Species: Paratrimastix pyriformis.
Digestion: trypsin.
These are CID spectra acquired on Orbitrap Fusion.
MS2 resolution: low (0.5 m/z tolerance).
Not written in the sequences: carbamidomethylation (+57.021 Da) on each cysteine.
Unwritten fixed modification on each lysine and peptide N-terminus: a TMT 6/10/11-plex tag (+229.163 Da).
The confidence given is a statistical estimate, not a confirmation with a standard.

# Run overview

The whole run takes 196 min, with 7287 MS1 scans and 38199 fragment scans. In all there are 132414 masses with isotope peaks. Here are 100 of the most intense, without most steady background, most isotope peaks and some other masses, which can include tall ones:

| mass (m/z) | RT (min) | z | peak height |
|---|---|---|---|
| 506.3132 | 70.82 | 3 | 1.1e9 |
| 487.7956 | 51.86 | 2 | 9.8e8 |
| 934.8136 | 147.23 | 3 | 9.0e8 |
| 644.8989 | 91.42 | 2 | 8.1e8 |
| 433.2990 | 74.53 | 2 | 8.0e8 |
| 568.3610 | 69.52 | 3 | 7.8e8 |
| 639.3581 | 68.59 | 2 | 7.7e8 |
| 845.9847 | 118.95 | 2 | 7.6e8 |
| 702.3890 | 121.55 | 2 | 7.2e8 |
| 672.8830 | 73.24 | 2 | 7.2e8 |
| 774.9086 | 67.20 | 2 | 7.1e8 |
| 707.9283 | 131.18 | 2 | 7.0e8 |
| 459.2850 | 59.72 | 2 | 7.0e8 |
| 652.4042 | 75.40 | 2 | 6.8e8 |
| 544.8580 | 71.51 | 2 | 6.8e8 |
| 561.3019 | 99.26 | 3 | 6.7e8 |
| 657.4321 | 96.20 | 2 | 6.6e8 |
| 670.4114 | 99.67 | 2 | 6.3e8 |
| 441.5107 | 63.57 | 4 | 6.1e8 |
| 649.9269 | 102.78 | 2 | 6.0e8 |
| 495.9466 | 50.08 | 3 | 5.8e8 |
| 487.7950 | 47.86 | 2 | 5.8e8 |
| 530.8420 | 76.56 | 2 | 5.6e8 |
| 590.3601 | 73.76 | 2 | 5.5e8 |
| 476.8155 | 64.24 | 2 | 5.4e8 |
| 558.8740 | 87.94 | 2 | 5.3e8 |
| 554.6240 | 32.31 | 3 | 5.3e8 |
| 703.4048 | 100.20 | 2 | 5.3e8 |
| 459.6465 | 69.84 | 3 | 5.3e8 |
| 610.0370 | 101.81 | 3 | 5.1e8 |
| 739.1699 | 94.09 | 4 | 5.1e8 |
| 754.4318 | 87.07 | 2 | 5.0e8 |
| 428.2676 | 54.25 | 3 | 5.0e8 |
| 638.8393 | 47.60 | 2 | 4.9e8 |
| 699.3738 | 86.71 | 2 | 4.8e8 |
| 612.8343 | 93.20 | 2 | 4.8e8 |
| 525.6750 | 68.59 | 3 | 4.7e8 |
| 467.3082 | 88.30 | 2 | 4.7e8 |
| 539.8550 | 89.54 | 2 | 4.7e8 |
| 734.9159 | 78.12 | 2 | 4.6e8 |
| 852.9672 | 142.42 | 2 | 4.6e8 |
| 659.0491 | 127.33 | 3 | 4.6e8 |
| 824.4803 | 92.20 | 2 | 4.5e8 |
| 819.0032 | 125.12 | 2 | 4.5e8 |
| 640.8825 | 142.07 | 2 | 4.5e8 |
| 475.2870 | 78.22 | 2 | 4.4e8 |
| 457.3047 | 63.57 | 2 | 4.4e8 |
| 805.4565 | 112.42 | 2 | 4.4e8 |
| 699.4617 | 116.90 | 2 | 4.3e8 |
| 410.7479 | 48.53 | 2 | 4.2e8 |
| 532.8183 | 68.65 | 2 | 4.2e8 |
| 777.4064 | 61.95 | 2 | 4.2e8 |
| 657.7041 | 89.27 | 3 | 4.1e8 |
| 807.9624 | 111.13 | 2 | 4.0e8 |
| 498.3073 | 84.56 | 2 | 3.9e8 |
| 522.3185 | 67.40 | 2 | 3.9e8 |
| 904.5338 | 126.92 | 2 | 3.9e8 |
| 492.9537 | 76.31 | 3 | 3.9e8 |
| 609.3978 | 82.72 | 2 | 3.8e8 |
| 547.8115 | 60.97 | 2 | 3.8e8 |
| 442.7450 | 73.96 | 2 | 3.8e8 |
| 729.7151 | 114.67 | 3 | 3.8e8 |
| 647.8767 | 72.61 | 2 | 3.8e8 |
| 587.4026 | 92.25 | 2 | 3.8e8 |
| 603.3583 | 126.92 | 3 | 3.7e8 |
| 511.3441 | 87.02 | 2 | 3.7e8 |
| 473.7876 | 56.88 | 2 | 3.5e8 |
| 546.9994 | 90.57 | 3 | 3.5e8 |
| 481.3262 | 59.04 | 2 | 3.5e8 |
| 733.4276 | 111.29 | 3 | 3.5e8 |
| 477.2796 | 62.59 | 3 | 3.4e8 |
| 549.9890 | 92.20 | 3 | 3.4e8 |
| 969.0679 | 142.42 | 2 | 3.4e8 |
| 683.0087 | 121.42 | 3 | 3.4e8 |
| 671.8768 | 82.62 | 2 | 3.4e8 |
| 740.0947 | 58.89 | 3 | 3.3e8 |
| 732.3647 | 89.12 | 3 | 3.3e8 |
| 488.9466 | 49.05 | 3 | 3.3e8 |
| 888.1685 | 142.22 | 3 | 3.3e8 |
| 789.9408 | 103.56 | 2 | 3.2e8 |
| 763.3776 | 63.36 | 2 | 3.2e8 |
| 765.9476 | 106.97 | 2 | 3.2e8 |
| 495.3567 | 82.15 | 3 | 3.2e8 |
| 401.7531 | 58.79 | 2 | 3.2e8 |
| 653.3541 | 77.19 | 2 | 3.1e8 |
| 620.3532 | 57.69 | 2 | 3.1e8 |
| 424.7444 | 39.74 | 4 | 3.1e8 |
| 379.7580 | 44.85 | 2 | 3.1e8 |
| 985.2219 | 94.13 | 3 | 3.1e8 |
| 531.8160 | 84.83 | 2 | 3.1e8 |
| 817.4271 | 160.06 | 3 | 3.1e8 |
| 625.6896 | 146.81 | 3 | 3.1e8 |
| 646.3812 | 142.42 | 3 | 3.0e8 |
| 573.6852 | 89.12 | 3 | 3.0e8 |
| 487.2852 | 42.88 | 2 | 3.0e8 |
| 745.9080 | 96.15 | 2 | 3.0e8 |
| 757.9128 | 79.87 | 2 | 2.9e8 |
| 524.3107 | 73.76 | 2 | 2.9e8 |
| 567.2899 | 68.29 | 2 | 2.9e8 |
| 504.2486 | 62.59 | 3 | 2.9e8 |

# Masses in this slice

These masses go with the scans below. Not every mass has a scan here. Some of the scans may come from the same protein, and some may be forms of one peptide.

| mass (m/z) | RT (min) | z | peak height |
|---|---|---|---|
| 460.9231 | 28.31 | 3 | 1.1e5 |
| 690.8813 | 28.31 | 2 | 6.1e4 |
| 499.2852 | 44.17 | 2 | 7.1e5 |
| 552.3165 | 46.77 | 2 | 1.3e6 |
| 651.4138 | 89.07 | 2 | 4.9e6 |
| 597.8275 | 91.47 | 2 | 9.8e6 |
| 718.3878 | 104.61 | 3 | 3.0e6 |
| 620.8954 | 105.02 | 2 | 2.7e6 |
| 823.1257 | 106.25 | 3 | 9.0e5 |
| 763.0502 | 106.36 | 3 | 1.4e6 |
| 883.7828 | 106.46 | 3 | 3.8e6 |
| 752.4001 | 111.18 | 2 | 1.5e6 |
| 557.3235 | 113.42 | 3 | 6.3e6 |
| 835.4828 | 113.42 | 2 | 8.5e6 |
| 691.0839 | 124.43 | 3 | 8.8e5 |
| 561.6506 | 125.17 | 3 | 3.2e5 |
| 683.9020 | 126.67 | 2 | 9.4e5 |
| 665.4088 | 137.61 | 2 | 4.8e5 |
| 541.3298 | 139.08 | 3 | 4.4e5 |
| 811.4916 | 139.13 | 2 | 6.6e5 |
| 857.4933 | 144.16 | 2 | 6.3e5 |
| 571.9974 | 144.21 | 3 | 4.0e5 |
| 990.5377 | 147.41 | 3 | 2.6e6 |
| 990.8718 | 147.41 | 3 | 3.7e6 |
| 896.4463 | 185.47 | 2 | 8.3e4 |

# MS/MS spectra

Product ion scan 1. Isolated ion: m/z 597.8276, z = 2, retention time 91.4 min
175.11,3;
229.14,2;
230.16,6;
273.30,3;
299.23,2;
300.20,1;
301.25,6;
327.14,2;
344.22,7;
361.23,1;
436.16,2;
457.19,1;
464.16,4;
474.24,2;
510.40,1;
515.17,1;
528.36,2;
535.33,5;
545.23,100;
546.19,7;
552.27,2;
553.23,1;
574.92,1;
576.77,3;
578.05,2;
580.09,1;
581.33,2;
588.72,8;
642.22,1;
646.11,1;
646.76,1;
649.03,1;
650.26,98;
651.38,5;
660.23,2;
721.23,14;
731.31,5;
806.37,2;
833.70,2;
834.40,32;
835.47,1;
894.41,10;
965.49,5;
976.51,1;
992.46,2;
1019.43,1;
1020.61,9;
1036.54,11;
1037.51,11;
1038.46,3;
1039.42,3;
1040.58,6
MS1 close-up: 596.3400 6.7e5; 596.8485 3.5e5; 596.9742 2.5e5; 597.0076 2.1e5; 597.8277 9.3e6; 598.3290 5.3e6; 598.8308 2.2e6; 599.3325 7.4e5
Ion assignments: 175.11 = y1 +R, 474.24 = y3 +LW, 545.23 = y4 +A, 731.31 = y6 +AD, 894.41 = y7 +Y, 301.25 = b1 +A, 464.16 = b2 +Y, 535.33 = b3 +A, 650.26 = b4 +D, 721.23 = b5 +A, 834.40 = b6 +L, 1020.61 = b7 +W, 344.22 = y2-NH3, 806.37 = a6, 992.46 = a7, 588.72 = precursor-H2O(2+), 546.19 = y4+i, 651.38 = b4+i, 835.47 = b6+i
Best hit: AYADALWR (secure)
Source protein: Uncharacterized protein (PAPYR_8117, A0ABQ8UGT9)

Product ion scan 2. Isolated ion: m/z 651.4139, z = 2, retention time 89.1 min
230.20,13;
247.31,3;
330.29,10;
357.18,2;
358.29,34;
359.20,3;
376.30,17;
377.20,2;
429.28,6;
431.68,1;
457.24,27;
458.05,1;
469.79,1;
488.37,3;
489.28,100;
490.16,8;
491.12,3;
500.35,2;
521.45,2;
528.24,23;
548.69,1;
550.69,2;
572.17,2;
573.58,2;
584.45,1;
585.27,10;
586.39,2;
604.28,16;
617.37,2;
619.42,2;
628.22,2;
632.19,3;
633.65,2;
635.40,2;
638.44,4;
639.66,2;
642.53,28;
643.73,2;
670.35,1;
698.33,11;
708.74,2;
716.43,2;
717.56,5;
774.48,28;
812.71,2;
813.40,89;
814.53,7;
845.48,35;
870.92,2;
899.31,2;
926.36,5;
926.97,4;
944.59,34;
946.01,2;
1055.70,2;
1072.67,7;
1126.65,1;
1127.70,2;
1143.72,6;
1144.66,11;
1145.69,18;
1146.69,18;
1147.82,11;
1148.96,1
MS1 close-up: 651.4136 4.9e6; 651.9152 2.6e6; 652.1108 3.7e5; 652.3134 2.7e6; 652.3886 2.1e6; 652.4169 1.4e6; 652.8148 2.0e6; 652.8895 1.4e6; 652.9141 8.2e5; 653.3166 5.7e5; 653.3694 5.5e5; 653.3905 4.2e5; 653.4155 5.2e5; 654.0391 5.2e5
Ion assignments: 376.30 = y1 +K, 489.28 = y2 +L, 604.28 = y3 +D, 717.56 = y4 +L, 774.48 = y5 +G, 845.48 = y6 +A, 944.59 = y7 +V, 457.24 = b2 +QV, 528.24 = b3 +A, 585.27 = b4 +G, 698.33 = b5 +L, 813.40 = b6 +D, 926.36 = b7 +L, 330.29 = a1, 429.28 = a2, 358.29 = b1 or y1-H2O, 642.53 = precursor-H2O(2+), 377.20 = y1+i, 458.05 = b2+i, 490.16 = y2+i, 814.53 = b6+i
Best hit: QVAGLDLK (secure)
Source protein: Importin subunit beta-2 (PAPYR_4614, A0ABQ8UJC2)

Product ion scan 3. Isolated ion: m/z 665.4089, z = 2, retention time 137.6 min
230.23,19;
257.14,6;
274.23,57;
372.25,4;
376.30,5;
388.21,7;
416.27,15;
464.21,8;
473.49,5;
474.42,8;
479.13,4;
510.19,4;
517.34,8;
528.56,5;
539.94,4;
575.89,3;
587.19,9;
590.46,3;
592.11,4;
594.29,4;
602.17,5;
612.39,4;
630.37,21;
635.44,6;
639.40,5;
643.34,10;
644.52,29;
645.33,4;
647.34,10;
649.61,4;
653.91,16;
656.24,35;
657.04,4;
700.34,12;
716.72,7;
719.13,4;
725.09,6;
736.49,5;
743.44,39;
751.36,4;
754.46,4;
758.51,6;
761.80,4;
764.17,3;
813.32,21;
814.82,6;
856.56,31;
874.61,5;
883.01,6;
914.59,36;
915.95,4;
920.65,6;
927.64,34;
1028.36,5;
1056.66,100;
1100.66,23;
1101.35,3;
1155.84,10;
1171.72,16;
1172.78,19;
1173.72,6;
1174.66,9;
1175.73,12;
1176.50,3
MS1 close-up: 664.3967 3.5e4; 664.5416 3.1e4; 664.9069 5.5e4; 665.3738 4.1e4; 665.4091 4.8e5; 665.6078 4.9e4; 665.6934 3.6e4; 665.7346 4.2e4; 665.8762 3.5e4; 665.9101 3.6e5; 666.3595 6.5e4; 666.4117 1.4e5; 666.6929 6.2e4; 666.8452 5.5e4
Ion assignments: 274.23 = y2 +VR, 474.42 = y4 +AE, 587.19 = y5 +L, 700.34 = y6 +L, 914.59 = y8 +TL, 416.27 = b1 +W, 517.34 = b2 +T, 630.37 = b3 +L, 743.44 = b4 +L, 856.56 = b5 +L, 927.64 = b6 +A, 1056.66 = b7 +E, 1155.84 = b8 +V, 257.14 = y2-NH3, 612.39 = b3-H2O, 388.21 = a1, 656.24 = precursor-H2O(2+)
Best hit: WTLLLAEVR (secure)
Source protein: CYRIA/CYRIB Rac1 binding domain-containing protein (PAPYR_10891, A0ABQ8UC67)

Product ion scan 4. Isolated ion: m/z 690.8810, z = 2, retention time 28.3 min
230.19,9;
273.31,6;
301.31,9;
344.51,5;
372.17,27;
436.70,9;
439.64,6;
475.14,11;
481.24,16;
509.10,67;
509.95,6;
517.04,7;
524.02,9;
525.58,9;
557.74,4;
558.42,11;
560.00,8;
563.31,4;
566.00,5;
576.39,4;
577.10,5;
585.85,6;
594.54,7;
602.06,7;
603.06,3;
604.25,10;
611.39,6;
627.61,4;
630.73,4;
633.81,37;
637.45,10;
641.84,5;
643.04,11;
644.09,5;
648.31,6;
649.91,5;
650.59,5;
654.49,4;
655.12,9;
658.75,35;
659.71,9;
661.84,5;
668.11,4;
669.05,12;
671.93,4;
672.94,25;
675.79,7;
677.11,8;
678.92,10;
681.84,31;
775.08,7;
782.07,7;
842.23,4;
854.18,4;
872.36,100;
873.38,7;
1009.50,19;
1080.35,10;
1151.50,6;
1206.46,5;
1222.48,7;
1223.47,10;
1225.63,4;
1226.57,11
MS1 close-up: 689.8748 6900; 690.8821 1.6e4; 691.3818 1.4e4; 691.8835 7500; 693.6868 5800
Ion assignments: 872.36 = y9, 436.70 = y9(2+), 1009.50 = y10 +H, 1080.35 = y11 +A, 301.31 = b1 +A, 372.17 = b2 +A, 509.10 = b3 +H, 677.11 = b5 +PA, 475.14 = b8(2+) +SNA, 1206.46 = b11 +TVG, 273.31 = a1, 481.24 = a3, 681.84 = precursor-H2O(2+), 509.95 = b3+i, 873.38 = y9+i
Best hit: AAHPASNATVGR (secure)
Source protein: CYRIA/CYRIB Rac1 binding domain-containing protein (PAPYR_10891, A0ABQ8UC67)

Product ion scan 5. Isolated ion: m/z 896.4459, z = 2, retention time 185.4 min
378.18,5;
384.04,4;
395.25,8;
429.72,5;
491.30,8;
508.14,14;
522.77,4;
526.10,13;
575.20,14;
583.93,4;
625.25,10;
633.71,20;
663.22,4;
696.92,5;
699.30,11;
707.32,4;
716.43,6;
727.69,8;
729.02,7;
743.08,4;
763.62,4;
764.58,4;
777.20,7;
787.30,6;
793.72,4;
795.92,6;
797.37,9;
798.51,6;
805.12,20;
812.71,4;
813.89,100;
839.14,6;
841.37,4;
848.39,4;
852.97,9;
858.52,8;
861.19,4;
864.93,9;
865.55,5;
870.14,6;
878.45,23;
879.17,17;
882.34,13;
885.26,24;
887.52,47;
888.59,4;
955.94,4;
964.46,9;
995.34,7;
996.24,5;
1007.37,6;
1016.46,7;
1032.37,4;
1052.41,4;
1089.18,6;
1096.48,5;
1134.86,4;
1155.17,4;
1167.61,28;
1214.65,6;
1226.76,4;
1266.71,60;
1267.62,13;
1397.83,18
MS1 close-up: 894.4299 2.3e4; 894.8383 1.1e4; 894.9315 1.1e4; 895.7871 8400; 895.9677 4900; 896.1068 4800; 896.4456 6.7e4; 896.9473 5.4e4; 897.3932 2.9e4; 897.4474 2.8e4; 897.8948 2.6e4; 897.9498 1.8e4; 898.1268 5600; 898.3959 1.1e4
Ion assignments: 395.25 = y3 +QTF, 526.10 = y4 +M, 625.25 = y5 +V, 797.37 = y7 +TA, 882.34 = b5, 995.34 = b6 +L, 1096.48 = b7 +T, 1167.61 = b8 +A, 1266.71 = b9 +V, 1397.83 = b10 +M, 378.18 = y3-NH3, 508.14 = y4-H2O, 865.55 = b5-NH3, 887.52 = precursor-H2O(2+), 798.51 = y7+i, 996.24 = b6+i, 1267.62 = b9+i
Best hit: FFEDNLTAVMQTF (secure)
Source protein: CYRIA/CYRIB Rac1 binding domain-containing protein (PAPYR_10891, A0ABQ8UC67)

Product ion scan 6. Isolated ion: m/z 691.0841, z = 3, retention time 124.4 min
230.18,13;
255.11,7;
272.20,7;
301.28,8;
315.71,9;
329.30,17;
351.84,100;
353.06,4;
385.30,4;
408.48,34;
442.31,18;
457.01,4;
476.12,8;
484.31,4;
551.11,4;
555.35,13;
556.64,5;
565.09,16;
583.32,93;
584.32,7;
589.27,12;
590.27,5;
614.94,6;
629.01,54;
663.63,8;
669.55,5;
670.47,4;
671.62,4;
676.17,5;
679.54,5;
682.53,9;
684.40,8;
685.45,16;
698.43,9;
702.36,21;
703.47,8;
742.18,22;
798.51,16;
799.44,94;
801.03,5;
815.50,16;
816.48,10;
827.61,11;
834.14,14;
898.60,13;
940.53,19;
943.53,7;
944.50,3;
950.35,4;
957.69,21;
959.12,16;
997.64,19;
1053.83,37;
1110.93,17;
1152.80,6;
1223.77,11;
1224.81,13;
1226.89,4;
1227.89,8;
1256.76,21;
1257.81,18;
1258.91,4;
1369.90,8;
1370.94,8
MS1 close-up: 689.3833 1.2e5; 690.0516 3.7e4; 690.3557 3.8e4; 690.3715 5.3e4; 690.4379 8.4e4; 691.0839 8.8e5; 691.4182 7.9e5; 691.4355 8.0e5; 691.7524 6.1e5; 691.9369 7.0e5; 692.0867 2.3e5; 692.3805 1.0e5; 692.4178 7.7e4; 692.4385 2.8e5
Ion assignments: 476.12 = y4, 589.27 = y5 +L, 943.53 = y8 +QLL, 457.01 = b4(2+), 565.09 = b6(2+) +SE, 742.18 = b9(2+) +QLL, 834.14 = b11(2+) +LA, 351.84 = b2(2+) or y6(2+), 408.48 = y7(2+) or b3(2+), 629.01 = y11(2+) or b7(2+), 684.40 = b2-H2O or y6-H2O, 702.36 = y6 or b2, 815.50 = y7 or b3, 940.53 = b13-NH3(2+) or b13-H2O(2+), 1256.76 = y11 or b7, 590.27 = y5+i, 944.50 = y8+i
Best hit: KDIPSEQLLLAMVR (secure)
Source protein: CYRIA/CYRIB Rac1 binding domain-containing protein (PAPYR_10891, A0ABQ8UC67)

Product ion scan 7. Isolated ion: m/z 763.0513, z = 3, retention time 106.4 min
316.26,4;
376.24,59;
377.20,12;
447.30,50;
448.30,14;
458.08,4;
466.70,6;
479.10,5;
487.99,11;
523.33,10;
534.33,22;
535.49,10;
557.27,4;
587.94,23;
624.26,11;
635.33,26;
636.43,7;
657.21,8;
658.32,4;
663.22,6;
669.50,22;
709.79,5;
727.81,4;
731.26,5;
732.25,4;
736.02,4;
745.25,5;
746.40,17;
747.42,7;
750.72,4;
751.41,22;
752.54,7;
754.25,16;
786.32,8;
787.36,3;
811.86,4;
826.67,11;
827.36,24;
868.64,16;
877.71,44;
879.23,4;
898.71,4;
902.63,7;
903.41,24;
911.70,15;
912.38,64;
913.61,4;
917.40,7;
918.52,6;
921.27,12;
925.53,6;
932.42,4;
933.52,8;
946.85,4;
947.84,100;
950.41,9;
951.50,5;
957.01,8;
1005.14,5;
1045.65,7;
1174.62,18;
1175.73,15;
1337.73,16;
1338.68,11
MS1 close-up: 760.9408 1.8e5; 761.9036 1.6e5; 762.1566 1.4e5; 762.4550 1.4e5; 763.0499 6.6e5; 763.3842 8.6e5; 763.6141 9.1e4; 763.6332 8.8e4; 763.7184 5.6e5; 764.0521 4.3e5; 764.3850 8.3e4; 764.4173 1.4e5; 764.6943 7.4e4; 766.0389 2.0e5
Ion assignments: 376.24 = y1 +K, 447.30 = y2 +A, 534.33 = y3 +S, 635.33 = y4 +T, 950.41 = y6 +WE, 557.27 = y7(2+) +Y, 751.41 = y11(2+), 786.32 = b5, 917.40 = b6 +M, 1045.65 = b8 +GA, 523.33 = b8(2+), 1174.62 = b9 +E, 587.94 = b9(2+), 1337.73 = b10 +Y, 669.50 = b10(2+), 827.36 = b12(2+) +WE, 877.71 = b13(2+) +T, 921.27 = b14(2+) +S, 746.40 = y5-H2O, 932.42 = y6-H2O, 933.52 = y6-NH3, 868.64 = b13-H2O(2+), 912.38 = b14-H2O(2+), 377.20 = y1+i, 448.30 = y2+i, 535.49 = y3+i, 636.43 = y4+i, 787.36 = b5+i, 918.52 = b6+i, 951.50 = y6+i, 1175.73 = b9+i, 1338.68 = b10+i
Best hit: EVAQEMGAEYWETSAK (secure)
Source protein: Ras-related protein Rab-36 (PAPYR_2474, A0ABQ8UPF0)

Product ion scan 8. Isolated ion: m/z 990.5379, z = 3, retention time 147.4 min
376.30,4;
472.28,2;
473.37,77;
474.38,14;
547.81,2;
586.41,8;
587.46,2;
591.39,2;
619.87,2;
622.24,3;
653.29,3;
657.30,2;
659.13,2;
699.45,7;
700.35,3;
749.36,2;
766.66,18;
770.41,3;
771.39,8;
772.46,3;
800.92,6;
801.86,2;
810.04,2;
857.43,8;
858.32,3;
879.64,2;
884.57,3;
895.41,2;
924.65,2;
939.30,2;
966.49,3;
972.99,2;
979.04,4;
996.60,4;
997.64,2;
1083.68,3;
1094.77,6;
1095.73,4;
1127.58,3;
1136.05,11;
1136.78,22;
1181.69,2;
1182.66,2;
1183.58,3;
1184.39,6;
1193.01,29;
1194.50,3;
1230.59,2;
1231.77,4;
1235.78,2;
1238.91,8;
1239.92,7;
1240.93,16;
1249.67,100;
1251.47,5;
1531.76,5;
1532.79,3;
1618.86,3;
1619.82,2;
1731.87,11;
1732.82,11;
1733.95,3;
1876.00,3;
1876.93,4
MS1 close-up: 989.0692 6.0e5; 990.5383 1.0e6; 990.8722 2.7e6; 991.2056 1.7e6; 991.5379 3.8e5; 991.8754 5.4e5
Ion assignments: 376.30 = y1 +K, 473.37 = y2 +P, 586.41 = y3 +I, 699.45 = y4 +L, 884.57 = y6 +NA, 1094.77 = y8 +PL, 1238.91 = y10 +GS, 771.39 = b5, 996.60 = b7 +PQ, 1083.68 = b8 +S, 1230.59 = b9 +F, 1531.76 = b12 +DDA, 766.66 = b12(2+), 1618.86 = b13 +S, 810.04 = b13(2+), 1731.87 = b14 +I, 1876.00 = b16 +GS, 1136.05 = b20(2+), 1193.01 = b21(2+) +L, 800.92 = b13-H2O(2+), 857.43 = b14-H2O(2+), 1183.58 = b21-H2O(2+), 474.38 = y2+i, 587.46 = y3+i, 700.35 = y4+i, 772.46 = b5+i, 1095.73 = y8+i, 1239.92 = y10+i, 1532.79 = b12+i, 1619.82 = b13+i, 1732.82 = b14+i, 1876.93 = b16+i
Best hit: LAENNPQSFDDASIGSPLNALIPK (secure)
Source protein: Importin subunit beta-2 (PAPYR_4614, A0ABQ8UJC2)

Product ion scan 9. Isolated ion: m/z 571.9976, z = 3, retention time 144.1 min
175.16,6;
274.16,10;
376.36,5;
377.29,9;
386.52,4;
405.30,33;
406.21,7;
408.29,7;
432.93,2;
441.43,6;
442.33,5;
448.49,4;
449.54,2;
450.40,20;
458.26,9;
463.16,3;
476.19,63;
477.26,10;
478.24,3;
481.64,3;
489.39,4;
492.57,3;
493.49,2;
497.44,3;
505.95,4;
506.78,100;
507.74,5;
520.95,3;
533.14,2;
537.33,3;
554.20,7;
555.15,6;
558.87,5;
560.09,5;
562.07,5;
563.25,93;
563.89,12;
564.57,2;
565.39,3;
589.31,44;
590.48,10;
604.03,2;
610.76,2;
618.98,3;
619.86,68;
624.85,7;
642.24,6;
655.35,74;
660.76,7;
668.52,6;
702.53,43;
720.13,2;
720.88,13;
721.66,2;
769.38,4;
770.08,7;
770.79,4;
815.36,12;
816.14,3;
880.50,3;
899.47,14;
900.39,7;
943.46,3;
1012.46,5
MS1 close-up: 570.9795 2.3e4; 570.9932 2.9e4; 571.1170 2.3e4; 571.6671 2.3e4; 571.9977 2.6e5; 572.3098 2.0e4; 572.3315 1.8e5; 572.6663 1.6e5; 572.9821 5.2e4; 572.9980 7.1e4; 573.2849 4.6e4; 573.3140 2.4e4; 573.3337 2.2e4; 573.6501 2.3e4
Compared with scan 6, the neutral mass is about 357.26 Da lighter. Recurring here: scan 6's y4, y5 and y8. Shifted by that mass, divided by the ion's charge: scan 6's b9(2+) to 563.25 (b8(2+) here), b11(2+) to 655.35 (b10(2+) here).
Ion assignments: 175.16 = y1 +R, 274.16 = y2 +V, 405.30 = y3 +M, 476.19 = y4 +A, 589.31 = y5 +L, 702.53 = y6 +L, 815.36 = y7 +L, 408.29 = y7(2+), 943.46 = y8 +Q, 458.26 = b2 +DI, 899.47 = b6, 450.40 = b6(2+), 1012.46 = b7 +L, 506.78 = b7(2+), 563.25 = b8(2+) +L, 619.86 = b9(2+) +L, 655.35 = b10(2+) +A, 720.88 = b11(2+) +M, 406.21 = y3+i, 477.26 = y4+i, 590.48 = y5+i, 900.39 = b6+i
Best hit: DIPSEQLLLAMVR (secure)
Source protein: CYRIA/CYRIB Rac1 binding domain-containing protein (PAPYR_10891, A0ABQ8UC67)

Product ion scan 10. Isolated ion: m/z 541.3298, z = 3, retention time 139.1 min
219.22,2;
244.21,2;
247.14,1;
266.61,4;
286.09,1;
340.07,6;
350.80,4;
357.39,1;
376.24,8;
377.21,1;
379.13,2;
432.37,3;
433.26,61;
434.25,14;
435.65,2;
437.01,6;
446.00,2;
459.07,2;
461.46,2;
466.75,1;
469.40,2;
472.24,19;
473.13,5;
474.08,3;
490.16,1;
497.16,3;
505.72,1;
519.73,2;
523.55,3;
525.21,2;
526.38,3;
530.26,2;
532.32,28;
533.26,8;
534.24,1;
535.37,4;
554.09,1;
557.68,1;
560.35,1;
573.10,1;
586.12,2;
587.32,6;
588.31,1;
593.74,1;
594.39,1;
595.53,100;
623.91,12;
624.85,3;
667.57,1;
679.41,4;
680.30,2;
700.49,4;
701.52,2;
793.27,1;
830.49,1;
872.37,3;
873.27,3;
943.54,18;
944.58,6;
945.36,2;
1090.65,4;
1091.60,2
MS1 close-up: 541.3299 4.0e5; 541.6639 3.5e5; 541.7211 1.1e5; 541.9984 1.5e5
Ion assignments: 376.24 = y1 +K, 433.26 = y2 +G, 532.32 = y3 +V, 266.61 = y3(2+), 679.41 = y4 +F, 587.32 = b3 +MIL, 700.49 = b4 +L, 872.37 = b6 +GD, 943.54 = b7 +A, 472.24 = b7(2+), 1090.65 = b8 +F, 595.53 = b9(2+) +V, 623.91 = b10(2+) +G, 535.37 = precursor-H2O(3+), 377.21 = y1+i, 434.25 = y2+i, 533.26 = y3+i, 588.31 = b3+i, 680.30 = y4+i, 701.52 = b4+i, 944.58 = b7+i, 1091.60 = b8+i
Best hit: MILLGDAFVGK (secure)
Source protein: Ras-related protein Rab-36 (PAPYR_2474, A0ABQ8UPF0)

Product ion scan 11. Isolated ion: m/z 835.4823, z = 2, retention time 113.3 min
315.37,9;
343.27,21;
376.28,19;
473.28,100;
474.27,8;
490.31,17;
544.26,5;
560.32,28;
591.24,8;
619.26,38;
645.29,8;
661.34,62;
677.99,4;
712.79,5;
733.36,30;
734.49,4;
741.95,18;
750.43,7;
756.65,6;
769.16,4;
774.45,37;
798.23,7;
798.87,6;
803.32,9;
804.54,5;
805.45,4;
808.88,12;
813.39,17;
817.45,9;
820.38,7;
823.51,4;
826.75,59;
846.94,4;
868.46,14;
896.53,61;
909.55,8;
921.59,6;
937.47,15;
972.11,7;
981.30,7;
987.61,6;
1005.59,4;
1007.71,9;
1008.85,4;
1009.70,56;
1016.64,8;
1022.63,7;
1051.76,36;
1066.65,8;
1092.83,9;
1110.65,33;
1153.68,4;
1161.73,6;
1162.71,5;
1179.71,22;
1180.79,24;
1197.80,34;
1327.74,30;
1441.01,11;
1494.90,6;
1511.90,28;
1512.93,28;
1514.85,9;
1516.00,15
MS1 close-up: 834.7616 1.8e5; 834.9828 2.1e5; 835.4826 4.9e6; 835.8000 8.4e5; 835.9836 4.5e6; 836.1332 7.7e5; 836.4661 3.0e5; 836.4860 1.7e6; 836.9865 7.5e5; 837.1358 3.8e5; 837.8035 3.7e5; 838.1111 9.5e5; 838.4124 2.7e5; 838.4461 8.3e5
Ion assignments: 376.28 = y1 +K, 473.28 = y2 +P, 560.32 = y3 +S, 661.34 = y4 +T, 774.45 = y5 +I, 937.47 = y6 +Y, 1051.76 = y7 +N, 1180.79 = y8 +E, 1327.74 = y9 +F, 343.27 = b1 +L, 490.31 = b2 +F, 619.26 = b3 +E, 733.36 = b4 +N, 896.53 = b5 +Y, 1009.70 = b6 +I, 1110.65 = b7 +T, 1197.80 = b8 +S, 756.65 = y5-H2O, 1179.71 = b8-H2O, 315.37 = a1, 868.46 = a5, 591.24 = a3 or y8(2+), 826.75 = precursor-H2O(2+), 474.27 = y2+i, 734.49 = b4+i
Best hit: LFENYITSPK (secure)
Source protein: Uncharacterized protein (PAPYR_8117, A0ABQ8UGT9)

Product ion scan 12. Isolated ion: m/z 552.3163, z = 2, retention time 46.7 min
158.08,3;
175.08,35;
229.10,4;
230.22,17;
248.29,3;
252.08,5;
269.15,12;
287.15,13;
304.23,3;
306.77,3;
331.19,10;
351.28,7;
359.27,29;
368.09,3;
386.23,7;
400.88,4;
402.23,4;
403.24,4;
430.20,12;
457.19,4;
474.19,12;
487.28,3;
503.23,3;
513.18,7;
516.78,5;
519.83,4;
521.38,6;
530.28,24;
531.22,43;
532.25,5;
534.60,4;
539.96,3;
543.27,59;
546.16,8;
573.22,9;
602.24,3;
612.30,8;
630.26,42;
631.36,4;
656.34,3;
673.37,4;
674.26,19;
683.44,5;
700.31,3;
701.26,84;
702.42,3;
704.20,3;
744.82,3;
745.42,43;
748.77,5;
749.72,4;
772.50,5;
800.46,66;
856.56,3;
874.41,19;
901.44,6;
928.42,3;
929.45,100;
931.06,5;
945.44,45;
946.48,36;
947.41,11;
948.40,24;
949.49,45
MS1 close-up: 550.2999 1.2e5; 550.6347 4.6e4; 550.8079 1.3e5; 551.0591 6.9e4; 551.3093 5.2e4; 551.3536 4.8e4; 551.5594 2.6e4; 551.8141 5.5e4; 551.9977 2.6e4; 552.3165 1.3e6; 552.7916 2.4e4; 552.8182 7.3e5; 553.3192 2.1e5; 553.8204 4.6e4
Ion assignments: 175.08 = y1 +R, 304.23 = y2 +E, 474.19 = y4 +AV, 573.22 = y5 +V, 674.26 = y6 +T, 745.42 = y7 +A, 359.27 = b1 +E, 430.20 = b2 +A, 531.22 = b3 +T, 630.26 = b4 +V, 701.26 = b5 +A, 800.46 = b6 +V, 929.45 = b7 +E, 158.08 = y1-NH3, 386.23 = y3-NH3, 457.19 = y4-NH3, 656.34 = y6-H2O, 513.18 = b3-H2O, 612.30 = b4-H2O, 331.19 = a1, 402.23 = a2, 503.23 = a3, 673.37 = a5, 901.44 = a7, 287.15 = y5(2+) or y2-NH3, 543.27 = precursor-H2O(2+), 532.25 = b3+i, 631.36 = b4+i, 702.42 = b5+i
Best hit: EATVAVER (secure)
Source protein: Uncharacterized protein (PAPYR_6590, A0ABQ8UEW2)

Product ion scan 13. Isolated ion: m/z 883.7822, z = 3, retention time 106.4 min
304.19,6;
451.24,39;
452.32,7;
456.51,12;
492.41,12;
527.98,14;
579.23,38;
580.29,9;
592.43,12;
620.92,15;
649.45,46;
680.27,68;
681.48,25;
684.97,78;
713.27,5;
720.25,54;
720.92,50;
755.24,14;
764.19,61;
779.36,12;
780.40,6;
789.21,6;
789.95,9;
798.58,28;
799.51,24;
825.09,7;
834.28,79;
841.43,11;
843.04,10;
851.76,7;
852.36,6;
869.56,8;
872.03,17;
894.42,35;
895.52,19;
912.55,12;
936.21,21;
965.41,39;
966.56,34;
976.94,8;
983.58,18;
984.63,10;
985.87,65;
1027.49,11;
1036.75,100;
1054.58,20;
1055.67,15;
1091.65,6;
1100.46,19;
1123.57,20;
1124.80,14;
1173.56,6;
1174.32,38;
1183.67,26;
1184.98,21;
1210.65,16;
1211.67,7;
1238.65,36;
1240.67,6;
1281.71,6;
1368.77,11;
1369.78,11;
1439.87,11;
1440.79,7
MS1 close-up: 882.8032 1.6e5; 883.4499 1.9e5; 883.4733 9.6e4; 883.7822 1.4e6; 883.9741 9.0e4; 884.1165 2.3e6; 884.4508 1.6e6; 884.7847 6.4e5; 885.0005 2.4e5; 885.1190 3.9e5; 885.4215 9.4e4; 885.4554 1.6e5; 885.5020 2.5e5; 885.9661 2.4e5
Ion assignments: 304.19 = y2 +ER, 451.24 = y3 +F, 579.23 = y4 +Q, 680.27 = y5 +T, 779.36 = y6 +V, 894.42 = y7 +D, 965.41 = y8 +A, 1123.57 = y10 +SA, 1210.65 = y11 +S, 1281.71 = y12 +A, 841.43 = b5, 912.55 = b6 +A, 983.58 = b7 +A, 492.41 = b7(2+), 1054.58 = b8 +A, 527.98 = b8(2+), 1183.67 = b9 +E, 592.43 = b9(2+), 1240.67 = b10 +G, 620.92 = b10(2+), 649.45 = b11(2+) +G, 1368.77 = b12 +A, 684.97 = b12(2+), 1439.87 = b13 +A, 720.25 = b13(2+), 764.19 = b14(2+) +S, 843.04 = b16(2+) +SA, 936.21 = b18(2+) +AD, 985.87 = b19(2+) +V, 1100.46 = b21(2+) +TQ, 1173.56 = b22(2+) +F, 825.09 = y17-H2O(2+), 798.58 = y16(2+) or b15-H2O(2+), 1027.49 = b20-H2O(2+) or b20-NH3(2+), 452.32 = y3+i, 580.29 = y4+i, 780.40 = y6+i, 984.63 = b7+i, 1055.67 = b8+i, 1211.67 = y11+i, 1369.78 = b12+i, 1440.79 = b13+i
Best hit: LIQEQAAAEGGAASSAADVTQFER (secure)
Source protein: CYRIA/CYRIB Rac1 binding domain-containing protein (PAPYR_10891, A0ABQ8UC67)

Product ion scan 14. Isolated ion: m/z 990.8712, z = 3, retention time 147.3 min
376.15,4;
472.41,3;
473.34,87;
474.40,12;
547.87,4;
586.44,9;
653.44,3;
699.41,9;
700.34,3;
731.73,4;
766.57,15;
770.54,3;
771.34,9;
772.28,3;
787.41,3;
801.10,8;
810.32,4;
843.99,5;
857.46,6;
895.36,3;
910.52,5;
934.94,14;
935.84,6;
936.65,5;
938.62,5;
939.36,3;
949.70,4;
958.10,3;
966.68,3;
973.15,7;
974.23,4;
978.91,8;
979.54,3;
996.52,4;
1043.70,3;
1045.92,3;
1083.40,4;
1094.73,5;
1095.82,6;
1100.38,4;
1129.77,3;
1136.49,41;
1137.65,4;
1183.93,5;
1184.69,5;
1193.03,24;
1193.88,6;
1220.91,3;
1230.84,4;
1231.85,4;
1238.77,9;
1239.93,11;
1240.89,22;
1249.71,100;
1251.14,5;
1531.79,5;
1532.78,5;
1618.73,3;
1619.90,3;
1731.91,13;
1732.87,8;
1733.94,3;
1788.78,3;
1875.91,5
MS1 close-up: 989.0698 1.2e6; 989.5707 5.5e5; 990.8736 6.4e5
Ion assignments: 376.15 = y1 +K, 473.34 = y2 +P, 586.44 = y3 +I, 699.41 = y4 +L, 770.54 = y5 +A, 1094.73 = y8 +PLN, 547.87 = y8(2+), 1238.77 = y10 +GS, 771.34 = b5, 996.52 = b7 +PQ, 1531.79 = b12, 766.57 = b12(2+), 1618.73 = b13 +S, 1731.91 = b14 +I, 1788.78 = b15 +G, 1875.91 = b16 +S, 938.62 = b16(2+), 1043.70 = b18(2+) +PL, 1136.49 = b20(2+) +NA, 1193.03 = b21(2+) +L, 934.94 = y16-H2O(2+), 801.10 = b13-H2O(2+), 857.46 = b14-H2O(2+), 474.40 = y2+i, 700.34 = y4+i, 772.28 = b5+i, 1532.78 = b12+i, 1619.90 = b13+i, 1732.87 = b14+i
Best hit: LAENNPQSFDDASIGSPLNALIPK as its M+1 isotope (uncertain); alternatively LAENNPQSFDDASIGSPLN(deam)ALIPK (outside chance)
The 1 Da shift has two readings: isotope or deamidation.
Source protein: Importin subunit beta-2 (PAPYR_4614, A0ABQ8UJC2)

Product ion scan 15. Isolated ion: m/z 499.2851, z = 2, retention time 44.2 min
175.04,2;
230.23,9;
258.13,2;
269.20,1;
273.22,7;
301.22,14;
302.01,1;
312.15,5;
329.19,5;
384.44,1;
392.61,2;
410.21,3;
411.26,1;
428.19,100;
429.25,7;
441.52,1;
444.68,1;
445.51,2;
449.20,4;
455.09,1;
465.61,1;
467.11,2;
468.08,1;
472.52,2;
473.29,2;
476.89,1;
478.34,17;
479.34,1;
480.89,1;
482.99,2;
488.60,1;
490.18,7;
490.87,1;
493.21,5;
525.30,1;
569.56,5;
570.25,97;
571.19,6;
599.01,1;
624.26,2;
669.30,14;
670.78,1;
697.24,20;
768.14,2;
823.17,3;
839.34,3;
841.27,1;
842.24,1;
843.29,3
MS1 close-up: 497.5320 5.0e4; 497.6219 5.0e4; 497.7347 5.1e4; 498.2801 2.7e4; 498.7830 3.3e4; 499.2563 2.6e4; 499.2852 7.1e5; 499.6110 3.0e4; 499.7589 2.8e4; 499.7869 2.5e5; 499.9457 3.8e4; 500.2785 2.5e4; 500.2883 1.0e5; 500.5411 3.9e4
Ion assignments: 329.19 = y3 +PGR, 428.19 = y4 +V, 697.24 = y7 +PGD, 301.22 = b1 +A, 570.25 = b4 +PGD, 669.30 = b5 +V, 312.15 = y3-NH3, 410.21 = y4-H2O, 273.22 = a1, 490.18 = precursor-H2O(2+), 429.25 = y4+i, 571.19 = b4+i
Best hit: APGDVPGR (favoured)
Source protein: Uncharacterized protein (PAPYR_6590, A0ABQ8UEW2), if the peptide is right

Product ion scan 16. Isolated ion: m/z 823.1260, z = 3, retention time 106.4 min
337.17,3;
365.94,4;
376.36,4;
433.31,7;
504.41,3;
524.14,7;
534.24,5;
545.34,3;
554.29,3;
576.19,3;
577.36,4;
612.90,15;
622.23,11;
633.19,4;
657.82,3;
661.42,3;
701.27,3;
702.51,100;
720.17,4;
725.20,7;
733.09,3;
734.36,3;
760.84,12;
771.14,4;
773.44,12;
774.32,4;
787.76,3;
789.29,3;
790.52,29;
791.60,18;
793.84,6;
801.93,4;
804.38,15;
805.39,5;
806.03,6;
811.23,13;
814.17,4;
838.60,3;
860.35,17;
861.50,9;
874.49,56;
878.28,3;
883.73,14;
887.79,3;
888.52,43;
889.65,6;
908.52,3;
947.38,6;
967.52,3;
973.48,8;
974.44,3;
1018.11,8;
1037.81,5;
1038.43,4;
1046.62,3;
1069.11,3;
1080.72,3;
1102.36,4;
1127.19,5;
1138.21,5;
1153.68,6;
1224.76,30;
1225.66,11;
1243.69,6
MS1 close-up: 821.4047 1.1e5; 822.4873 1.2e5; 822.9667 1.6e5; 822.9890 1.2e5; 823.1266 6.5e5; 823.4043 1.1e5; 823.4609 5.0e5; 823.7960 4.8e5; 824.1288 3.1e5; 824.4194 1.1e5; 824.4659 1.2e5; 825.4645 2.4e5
Ion assignments: 376.36 = y1 +K, 433.31 = y2 +G, 534.24 = y3 +T, 702.51 = y5 +PA, 773.44 = y6 +A, 860.35 = y7 +S, 1243.69 = y12, 622.23 = y12(2+), 657.82 = y13(2+) +A, 790.52 = y16(2+) +PPA, 545.34 = b3 +APF, 888.52 = b6 +ETL, 1153.68 = b9 +PPA, 1224.76 = b10 +A, 612.90 = b10(2+), 661.42 = b11(2+) +P, 760.84 = b14(2+) +GAA, 804.38 = b15(2+) +S, 883.73 = b17(2+) +SA, 1018.11 = b20(2+) +PAT, 1046.62 = b21(2+) +G, 874.49 = b17-H2O(2+), 774.32 = y6+i, 861.50 = y7+i, 889.65 = b6+i, 1225.66 = b10+i
Best hit: APFETLPPAAPGAASSAPATGK (secure)
Source protein: CYRIA/CYRIB Rac1 binding domain-containing protein (PAPYR_10891, A0ABQ8UC67)

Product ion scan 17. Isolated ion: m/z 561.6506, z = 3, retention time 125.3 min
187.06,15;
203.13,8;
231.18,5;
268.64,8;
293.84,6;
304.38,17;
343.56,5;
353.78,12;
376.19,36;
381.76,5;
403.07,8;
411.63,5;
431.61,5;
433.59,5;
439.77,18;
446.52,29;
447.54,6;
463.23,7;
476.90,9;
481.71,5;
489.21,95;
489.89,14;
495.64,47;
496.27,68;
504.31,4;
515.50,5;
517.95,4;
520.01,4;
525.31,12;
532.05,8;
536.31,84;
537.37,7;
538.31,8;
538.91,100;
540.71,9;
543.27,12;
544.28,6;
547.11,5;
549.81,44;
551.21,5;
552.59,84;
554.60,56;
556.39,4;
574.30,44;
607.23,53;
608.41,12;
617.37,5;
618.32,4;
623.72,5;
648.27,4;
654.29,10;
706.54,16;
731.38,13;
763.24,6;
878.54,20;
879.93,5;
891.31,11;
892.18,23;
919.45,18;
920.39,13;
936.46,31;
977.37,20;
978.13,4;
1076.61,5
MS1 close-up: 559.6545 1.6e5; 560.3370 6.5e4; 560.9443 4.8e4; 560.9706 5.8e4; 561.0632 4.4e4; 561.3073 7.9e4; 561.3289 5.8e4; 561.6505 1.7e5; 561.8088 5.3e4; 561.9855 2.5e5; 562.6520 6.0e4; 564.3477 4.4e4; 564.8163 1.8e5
Ion assignments: 376.19 = y1 +K, 536.31 = y2 +C, 268.64 = y2(2+), 607.23 = y3 +A, 304.38 = y3(2+), 706.54 = y4 +V, 353.78 = y4(2+), 403.07 = y5(2+) +V, 476.90 = y6(2+) +F, 731.38 = b4, 878.54 = b5 +F, 439.77 = b5(2+), 977.37 = b6 +V, 489.21 = b6(2+), 1076.61 = b7 +V, 538.91 = b7(2+), 574.30 = b8(2+) +A, 654.29 = b9(2+) +C, 537.37 = y2+i, 608.41 = y3+i
Best hit: DCLIFVVACK (secure)
Source protein: Ras-related protein Rab-36 (PAPYR_2474, A0ABQ8UPF0)

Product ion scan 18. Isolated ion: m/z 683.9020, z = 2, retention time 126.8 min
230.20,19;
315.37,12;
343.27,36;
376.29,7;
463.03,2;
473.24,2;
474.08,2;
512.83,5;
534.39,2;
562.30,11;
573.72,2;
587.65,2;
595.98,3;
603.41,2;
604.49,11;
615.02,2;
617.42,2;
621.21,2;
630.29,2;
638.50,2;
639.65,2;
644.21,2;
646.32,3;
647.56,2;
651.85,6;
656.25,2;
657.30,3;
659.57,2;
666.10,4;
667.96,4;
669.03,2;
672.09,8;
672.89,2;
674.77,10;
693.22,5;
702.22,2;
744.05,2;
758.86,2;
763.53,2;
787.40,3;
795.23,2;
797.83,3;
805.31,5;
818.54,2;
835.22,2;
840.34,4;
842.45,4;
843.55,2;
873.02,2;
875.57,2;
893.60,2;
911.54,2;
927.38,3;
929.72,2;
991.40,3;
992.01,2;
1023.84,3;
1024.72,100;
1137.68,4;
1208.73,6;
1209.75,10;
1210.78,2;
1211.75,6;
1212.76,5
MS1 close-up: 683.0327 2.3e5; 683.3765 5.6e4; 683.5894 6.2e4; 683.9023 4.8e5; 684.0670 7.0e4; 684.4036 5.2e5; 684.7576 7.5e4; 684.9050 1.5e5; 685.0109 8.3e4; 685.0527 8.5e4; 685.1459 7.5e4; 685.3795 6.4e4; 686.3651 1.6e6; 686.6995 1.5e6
Ion assignments: 376.29 = y1 +K, 562.30 = y2 +W, 693.22 = y3 +M, 840.34 = y4 +F, 927.38 = y5 +S, 1024.72 = y6 +P, 512.83 = y6(2+), 343.27 = b1 +L, 805.31 = b5, 991.40 = b6 +W, 656.25 = b4-H2O, 787.40 = b5-H2O, 315.37 = a1, 646.32 = a4, 674.77 = precursor-H2O(2+)
Best hit: LPSFMWK (secure)
Source protein: CYRIA/CYRIB Rac1 binding domain-containing protein (PAPYR_10891, A0ABQ8UC67)

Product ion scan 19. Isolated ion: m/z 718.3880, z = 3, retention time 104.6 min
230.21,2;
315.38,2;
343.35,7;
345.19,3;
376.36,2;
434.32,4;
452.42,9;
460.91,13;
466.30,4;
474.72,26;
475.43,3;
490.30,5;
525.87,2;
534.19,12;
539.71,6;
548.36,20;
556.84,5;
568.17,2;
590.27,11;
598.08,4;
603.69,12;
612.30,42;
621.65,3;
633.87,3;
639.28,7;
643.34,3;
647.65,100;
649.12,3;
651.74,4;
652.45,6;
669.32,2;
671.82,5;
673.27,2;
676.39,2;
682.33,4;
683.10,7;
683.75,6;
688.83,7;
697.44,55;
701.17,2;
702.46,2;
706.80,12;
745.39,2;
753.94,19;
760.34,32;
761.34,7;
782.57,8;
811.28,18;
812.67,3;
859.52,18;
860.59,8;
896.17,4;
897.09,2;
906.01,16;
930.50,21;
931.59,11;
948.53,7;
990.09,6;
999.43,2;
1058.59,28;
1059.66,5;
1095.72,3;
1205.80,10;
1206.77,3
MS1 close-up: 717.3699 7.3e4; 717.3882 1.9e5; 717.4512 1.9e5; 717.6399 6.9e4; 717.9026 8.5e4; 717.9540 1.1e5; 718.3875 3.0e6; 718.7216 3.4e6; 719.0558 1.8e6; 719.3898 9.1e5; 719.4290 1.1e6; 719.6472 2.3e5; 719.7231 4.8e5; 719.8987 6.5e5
Ion assignments: 434.32 = y3 +MQR, 590.27 = y5 +GV, 760.34 = y7 +LG, 859.52 = y8 +V, 930.50 = y9 +A, 1058.59 = y10 +Q, 1205.80 = y11 +F, 671.82 = y12(2+) +H, 906.01 = y16(2+), 343.35 = b1 +L, 948.53 = b6, 474.72 = b6(2+), 1095.72 = b7 +F, 548.36 = b7(2+), 612.30 = b8(2+) +Q, 753.94 = b11(2+) +AVL, 782.57 = b12(2+) +G, 990.09 = b16(2+), 603.69 = y11(2+) or b8-H2O(2+), 647.65 = y6 or b9(2+), 697.44 = b4 or b10(2+), 811.28 = b13(2+) or b5, 761.34 = y7+i, 931.59 = y9+i, 1059.66 = y10+i, 1206.77 = y11+i
Best hit: LPQENHFQAVLGGVMQR (secure)
Source protein: Importin subunit beta-2 (PAPYR_4614, A0ABQ8UJC2)

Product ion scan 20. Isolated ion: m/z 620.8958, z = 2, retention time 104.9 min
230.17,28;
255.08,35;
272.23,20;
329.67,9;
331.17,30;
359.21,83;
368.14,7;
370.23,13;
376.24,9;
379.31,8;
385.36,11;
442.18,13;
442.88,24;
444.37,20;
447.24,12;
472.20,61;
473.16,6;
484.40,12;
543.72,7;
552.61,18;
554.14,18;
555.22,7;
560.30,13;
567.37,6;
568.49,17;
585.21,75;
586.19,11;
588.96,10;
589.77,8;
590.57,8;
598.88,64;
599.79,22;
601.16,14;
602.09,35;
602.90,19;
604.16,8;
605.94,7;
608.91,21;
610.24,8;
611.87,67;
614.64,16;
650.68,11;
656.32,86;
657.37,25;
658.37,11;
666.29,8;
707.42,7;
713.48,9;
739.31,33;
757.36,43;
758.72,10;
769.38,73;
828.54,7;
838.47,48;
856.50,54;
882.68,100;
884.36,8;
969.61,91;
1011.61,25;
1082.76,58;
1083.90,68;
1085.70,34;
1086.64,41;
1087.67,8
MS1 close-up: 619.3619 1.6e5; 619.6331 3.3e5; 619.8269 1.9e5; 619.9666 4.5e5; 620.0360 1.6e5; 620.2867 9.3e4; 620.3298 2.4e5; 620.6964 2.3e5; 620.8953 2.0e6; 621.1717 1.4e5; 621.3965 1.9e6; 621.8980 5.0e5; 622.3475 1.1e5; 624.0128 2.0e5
Ion assignments: 272.23 = y2 +PR, 656.32 = y6, 769.38 = y7 +I, 882.68 = y8 +I, 359.21 = b1 +E, 472.20 = b2 +I, 757.36 = b5 +IAT, 856.50 = b6 +V, 969.61 = b7 +L, 255.08 = y2-NH3, 368.14 = y3-NH3, 838.47 = b6-H2O, 331.17 = a1, 828.54 = a6, 385.36 = y7(2+) or y3, 585.21 = y5 or b3, 611.87 = precursor-H2O(2+), 473.16 = b2+i, 657.37 = y6+i
Best hit: EIIATVLPR (secure)
Source protein: CYRIA/CYRIB Rac1 binding domain-containing protein (PAPYR_10891, A0ABQ8UC67)

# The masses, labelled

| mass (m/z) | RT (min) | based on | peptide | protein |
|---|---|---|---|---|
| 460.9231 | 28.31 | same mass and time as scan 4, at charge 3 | AAHPASNATVGR | CYRIA/CYRIB Rac1 binding domain-containing protein (A0ABQ8UC67) |
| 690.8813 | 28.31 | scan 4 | AAHPASNATVGR | CYRIA/CYRIB Rac1 binding domain-containing protein (A0ABQ8UC67) |
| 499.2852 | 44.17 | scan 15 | APGDVPGR (uncertain) | Uncharacterized protein (A0ABQ8UEW2), if the peptide is right |
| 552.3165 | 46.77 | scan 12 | EATVAVER | Uncharacterized protein (A0ABQ8UEW2) |
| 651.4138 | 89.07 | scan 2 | QVAGLDLK | Importin subunit beta-2 (A0ABQ8UJC2) |
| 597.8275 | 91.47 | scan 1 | AYADALWR | Uncharacterized protein (A0ABQ8UGT9) |
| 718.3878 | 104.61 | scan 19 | LPQENHFQAVLGGVMQR | Importin subunit beta-2 (A0ABQ8UJC2) |
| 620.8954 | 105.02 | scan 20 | EIIATVLPR | CYRIA/CYRIB Rac1 binding domain-containing protein (A0ABQ8UC67) |
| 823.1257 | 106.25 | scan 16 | APFETLPPAAPGAASSAPATGK | CYRIA/CYRIB Rac1 binding domain-containing protein (A0ABQ8UC67) |
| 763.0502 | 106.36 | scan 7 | EVAQEMGAEYWETSAK | Ras-related protein Rab-36 (A0ABQ8UPF0) |
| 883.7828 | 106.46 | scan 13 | LIQEQAAAEGGAASSAADVTQFER | CYRIA/CYRIB Rac1 binding domain-containing protein (A0ABQ8UC67) |
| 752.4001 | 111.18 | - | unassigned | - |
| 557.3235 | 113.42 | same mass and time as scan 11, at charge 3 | LFENYITSPK | Uncharacterized protein (A0ABQ8UGT9) |
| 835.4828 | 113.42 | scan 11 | LFENYITSPK | Uncharacterized protein (A0ABQ8UGT9) |
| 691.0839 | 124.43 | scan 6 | KDIPSEQLLLAMVR | CYRIA/CYRIB Rac1 binding domain-containing protein (A0ABQ8UC67) |
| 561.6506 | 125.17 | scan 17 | DCLIFVVACK | Ras-related protein Rab-36 (A0ABQ8UPF0) |
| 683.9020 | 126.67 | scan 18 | LPSFMWK | CYRIA/CYRIB Rac1 binding domain-containing protein (A0ABQ8UC67) |
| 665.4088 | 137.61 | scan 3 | WTLLLAEVR | CYRIA/CYRIB Rac1 binding domain-containing protein (A0ABQ8UC67) |
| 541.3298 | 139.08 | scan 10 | MILLGDAFVGK | Ras-related protein Rab-36 (A0ABQ8UPF0) |
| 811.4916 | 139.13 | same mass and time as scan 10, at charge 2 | MILLGDAFVGK | Ras-related protein Rab-36 (A0ABQ8UPF0) |
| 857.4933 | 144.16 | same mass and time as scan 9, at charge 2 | DIPSEQLLLAMVR | CYRIA/CYRIB Rac1 binding domain-containing protein (A0ABQ8UC67) |
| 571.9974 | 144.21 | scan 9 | DIPSEQLLLAMVR | CYRIA/CYRIB Rac1 binding domain-containing protein (A0ABQ8UC67) |
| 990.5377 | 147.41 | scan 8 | LAENNPQSFDDASIGSPLNALIPK | Importin subunit beta-2 (A0ABQ8UJC2) |
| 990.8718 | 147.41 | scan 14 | LAENNPQSFDDASIGSPLNALIPK as its M+1 isotope (uncertain) | Importin subunit beta-2 (A0ABQ8UJC2) |
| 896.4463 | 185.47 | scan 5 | FFEDNLTAVMQTF | CYRIA/CYRIB Rac1 binding domain-containing protein (A0ABQ8UC67) |

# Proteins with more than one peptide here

- Scans 1 and 11: 2 peptides of Uncharacterized protein (PAPYR_8117, A0ABQ8UGT9). These scans cover residues 11-18 and 471-480 of its 574 residues.
- Scans 2, 8, 14 and 19: 3 peptides of Importin subunit beta-2 (PAPYR_4614, A0ABQ8UJC2). These scans cover residues 65-72, 153-176 and 523-539 of its 957 residues.
- Scans 3, 4, 5, 6, 9, 13, 16, 18 and 20: 9 peptides of CYRIA/CYRIB Rac1 binding domain-containing protein (PAPYR_10891, A0ABQ8UC67). These scans cover residues 141-154, 413-421, 472-507, 837-858, 909-921, 1110-1118 and 1122-1128 of its 1400 residues.
- Scans 7, 10 and 17: 3 peptides of Ras-related protein Rab-36 (PAPYR_2474, A0ABQ8UPF0). These scans cover residues 47-57, 152-161 and 176-191 of its 248 residues.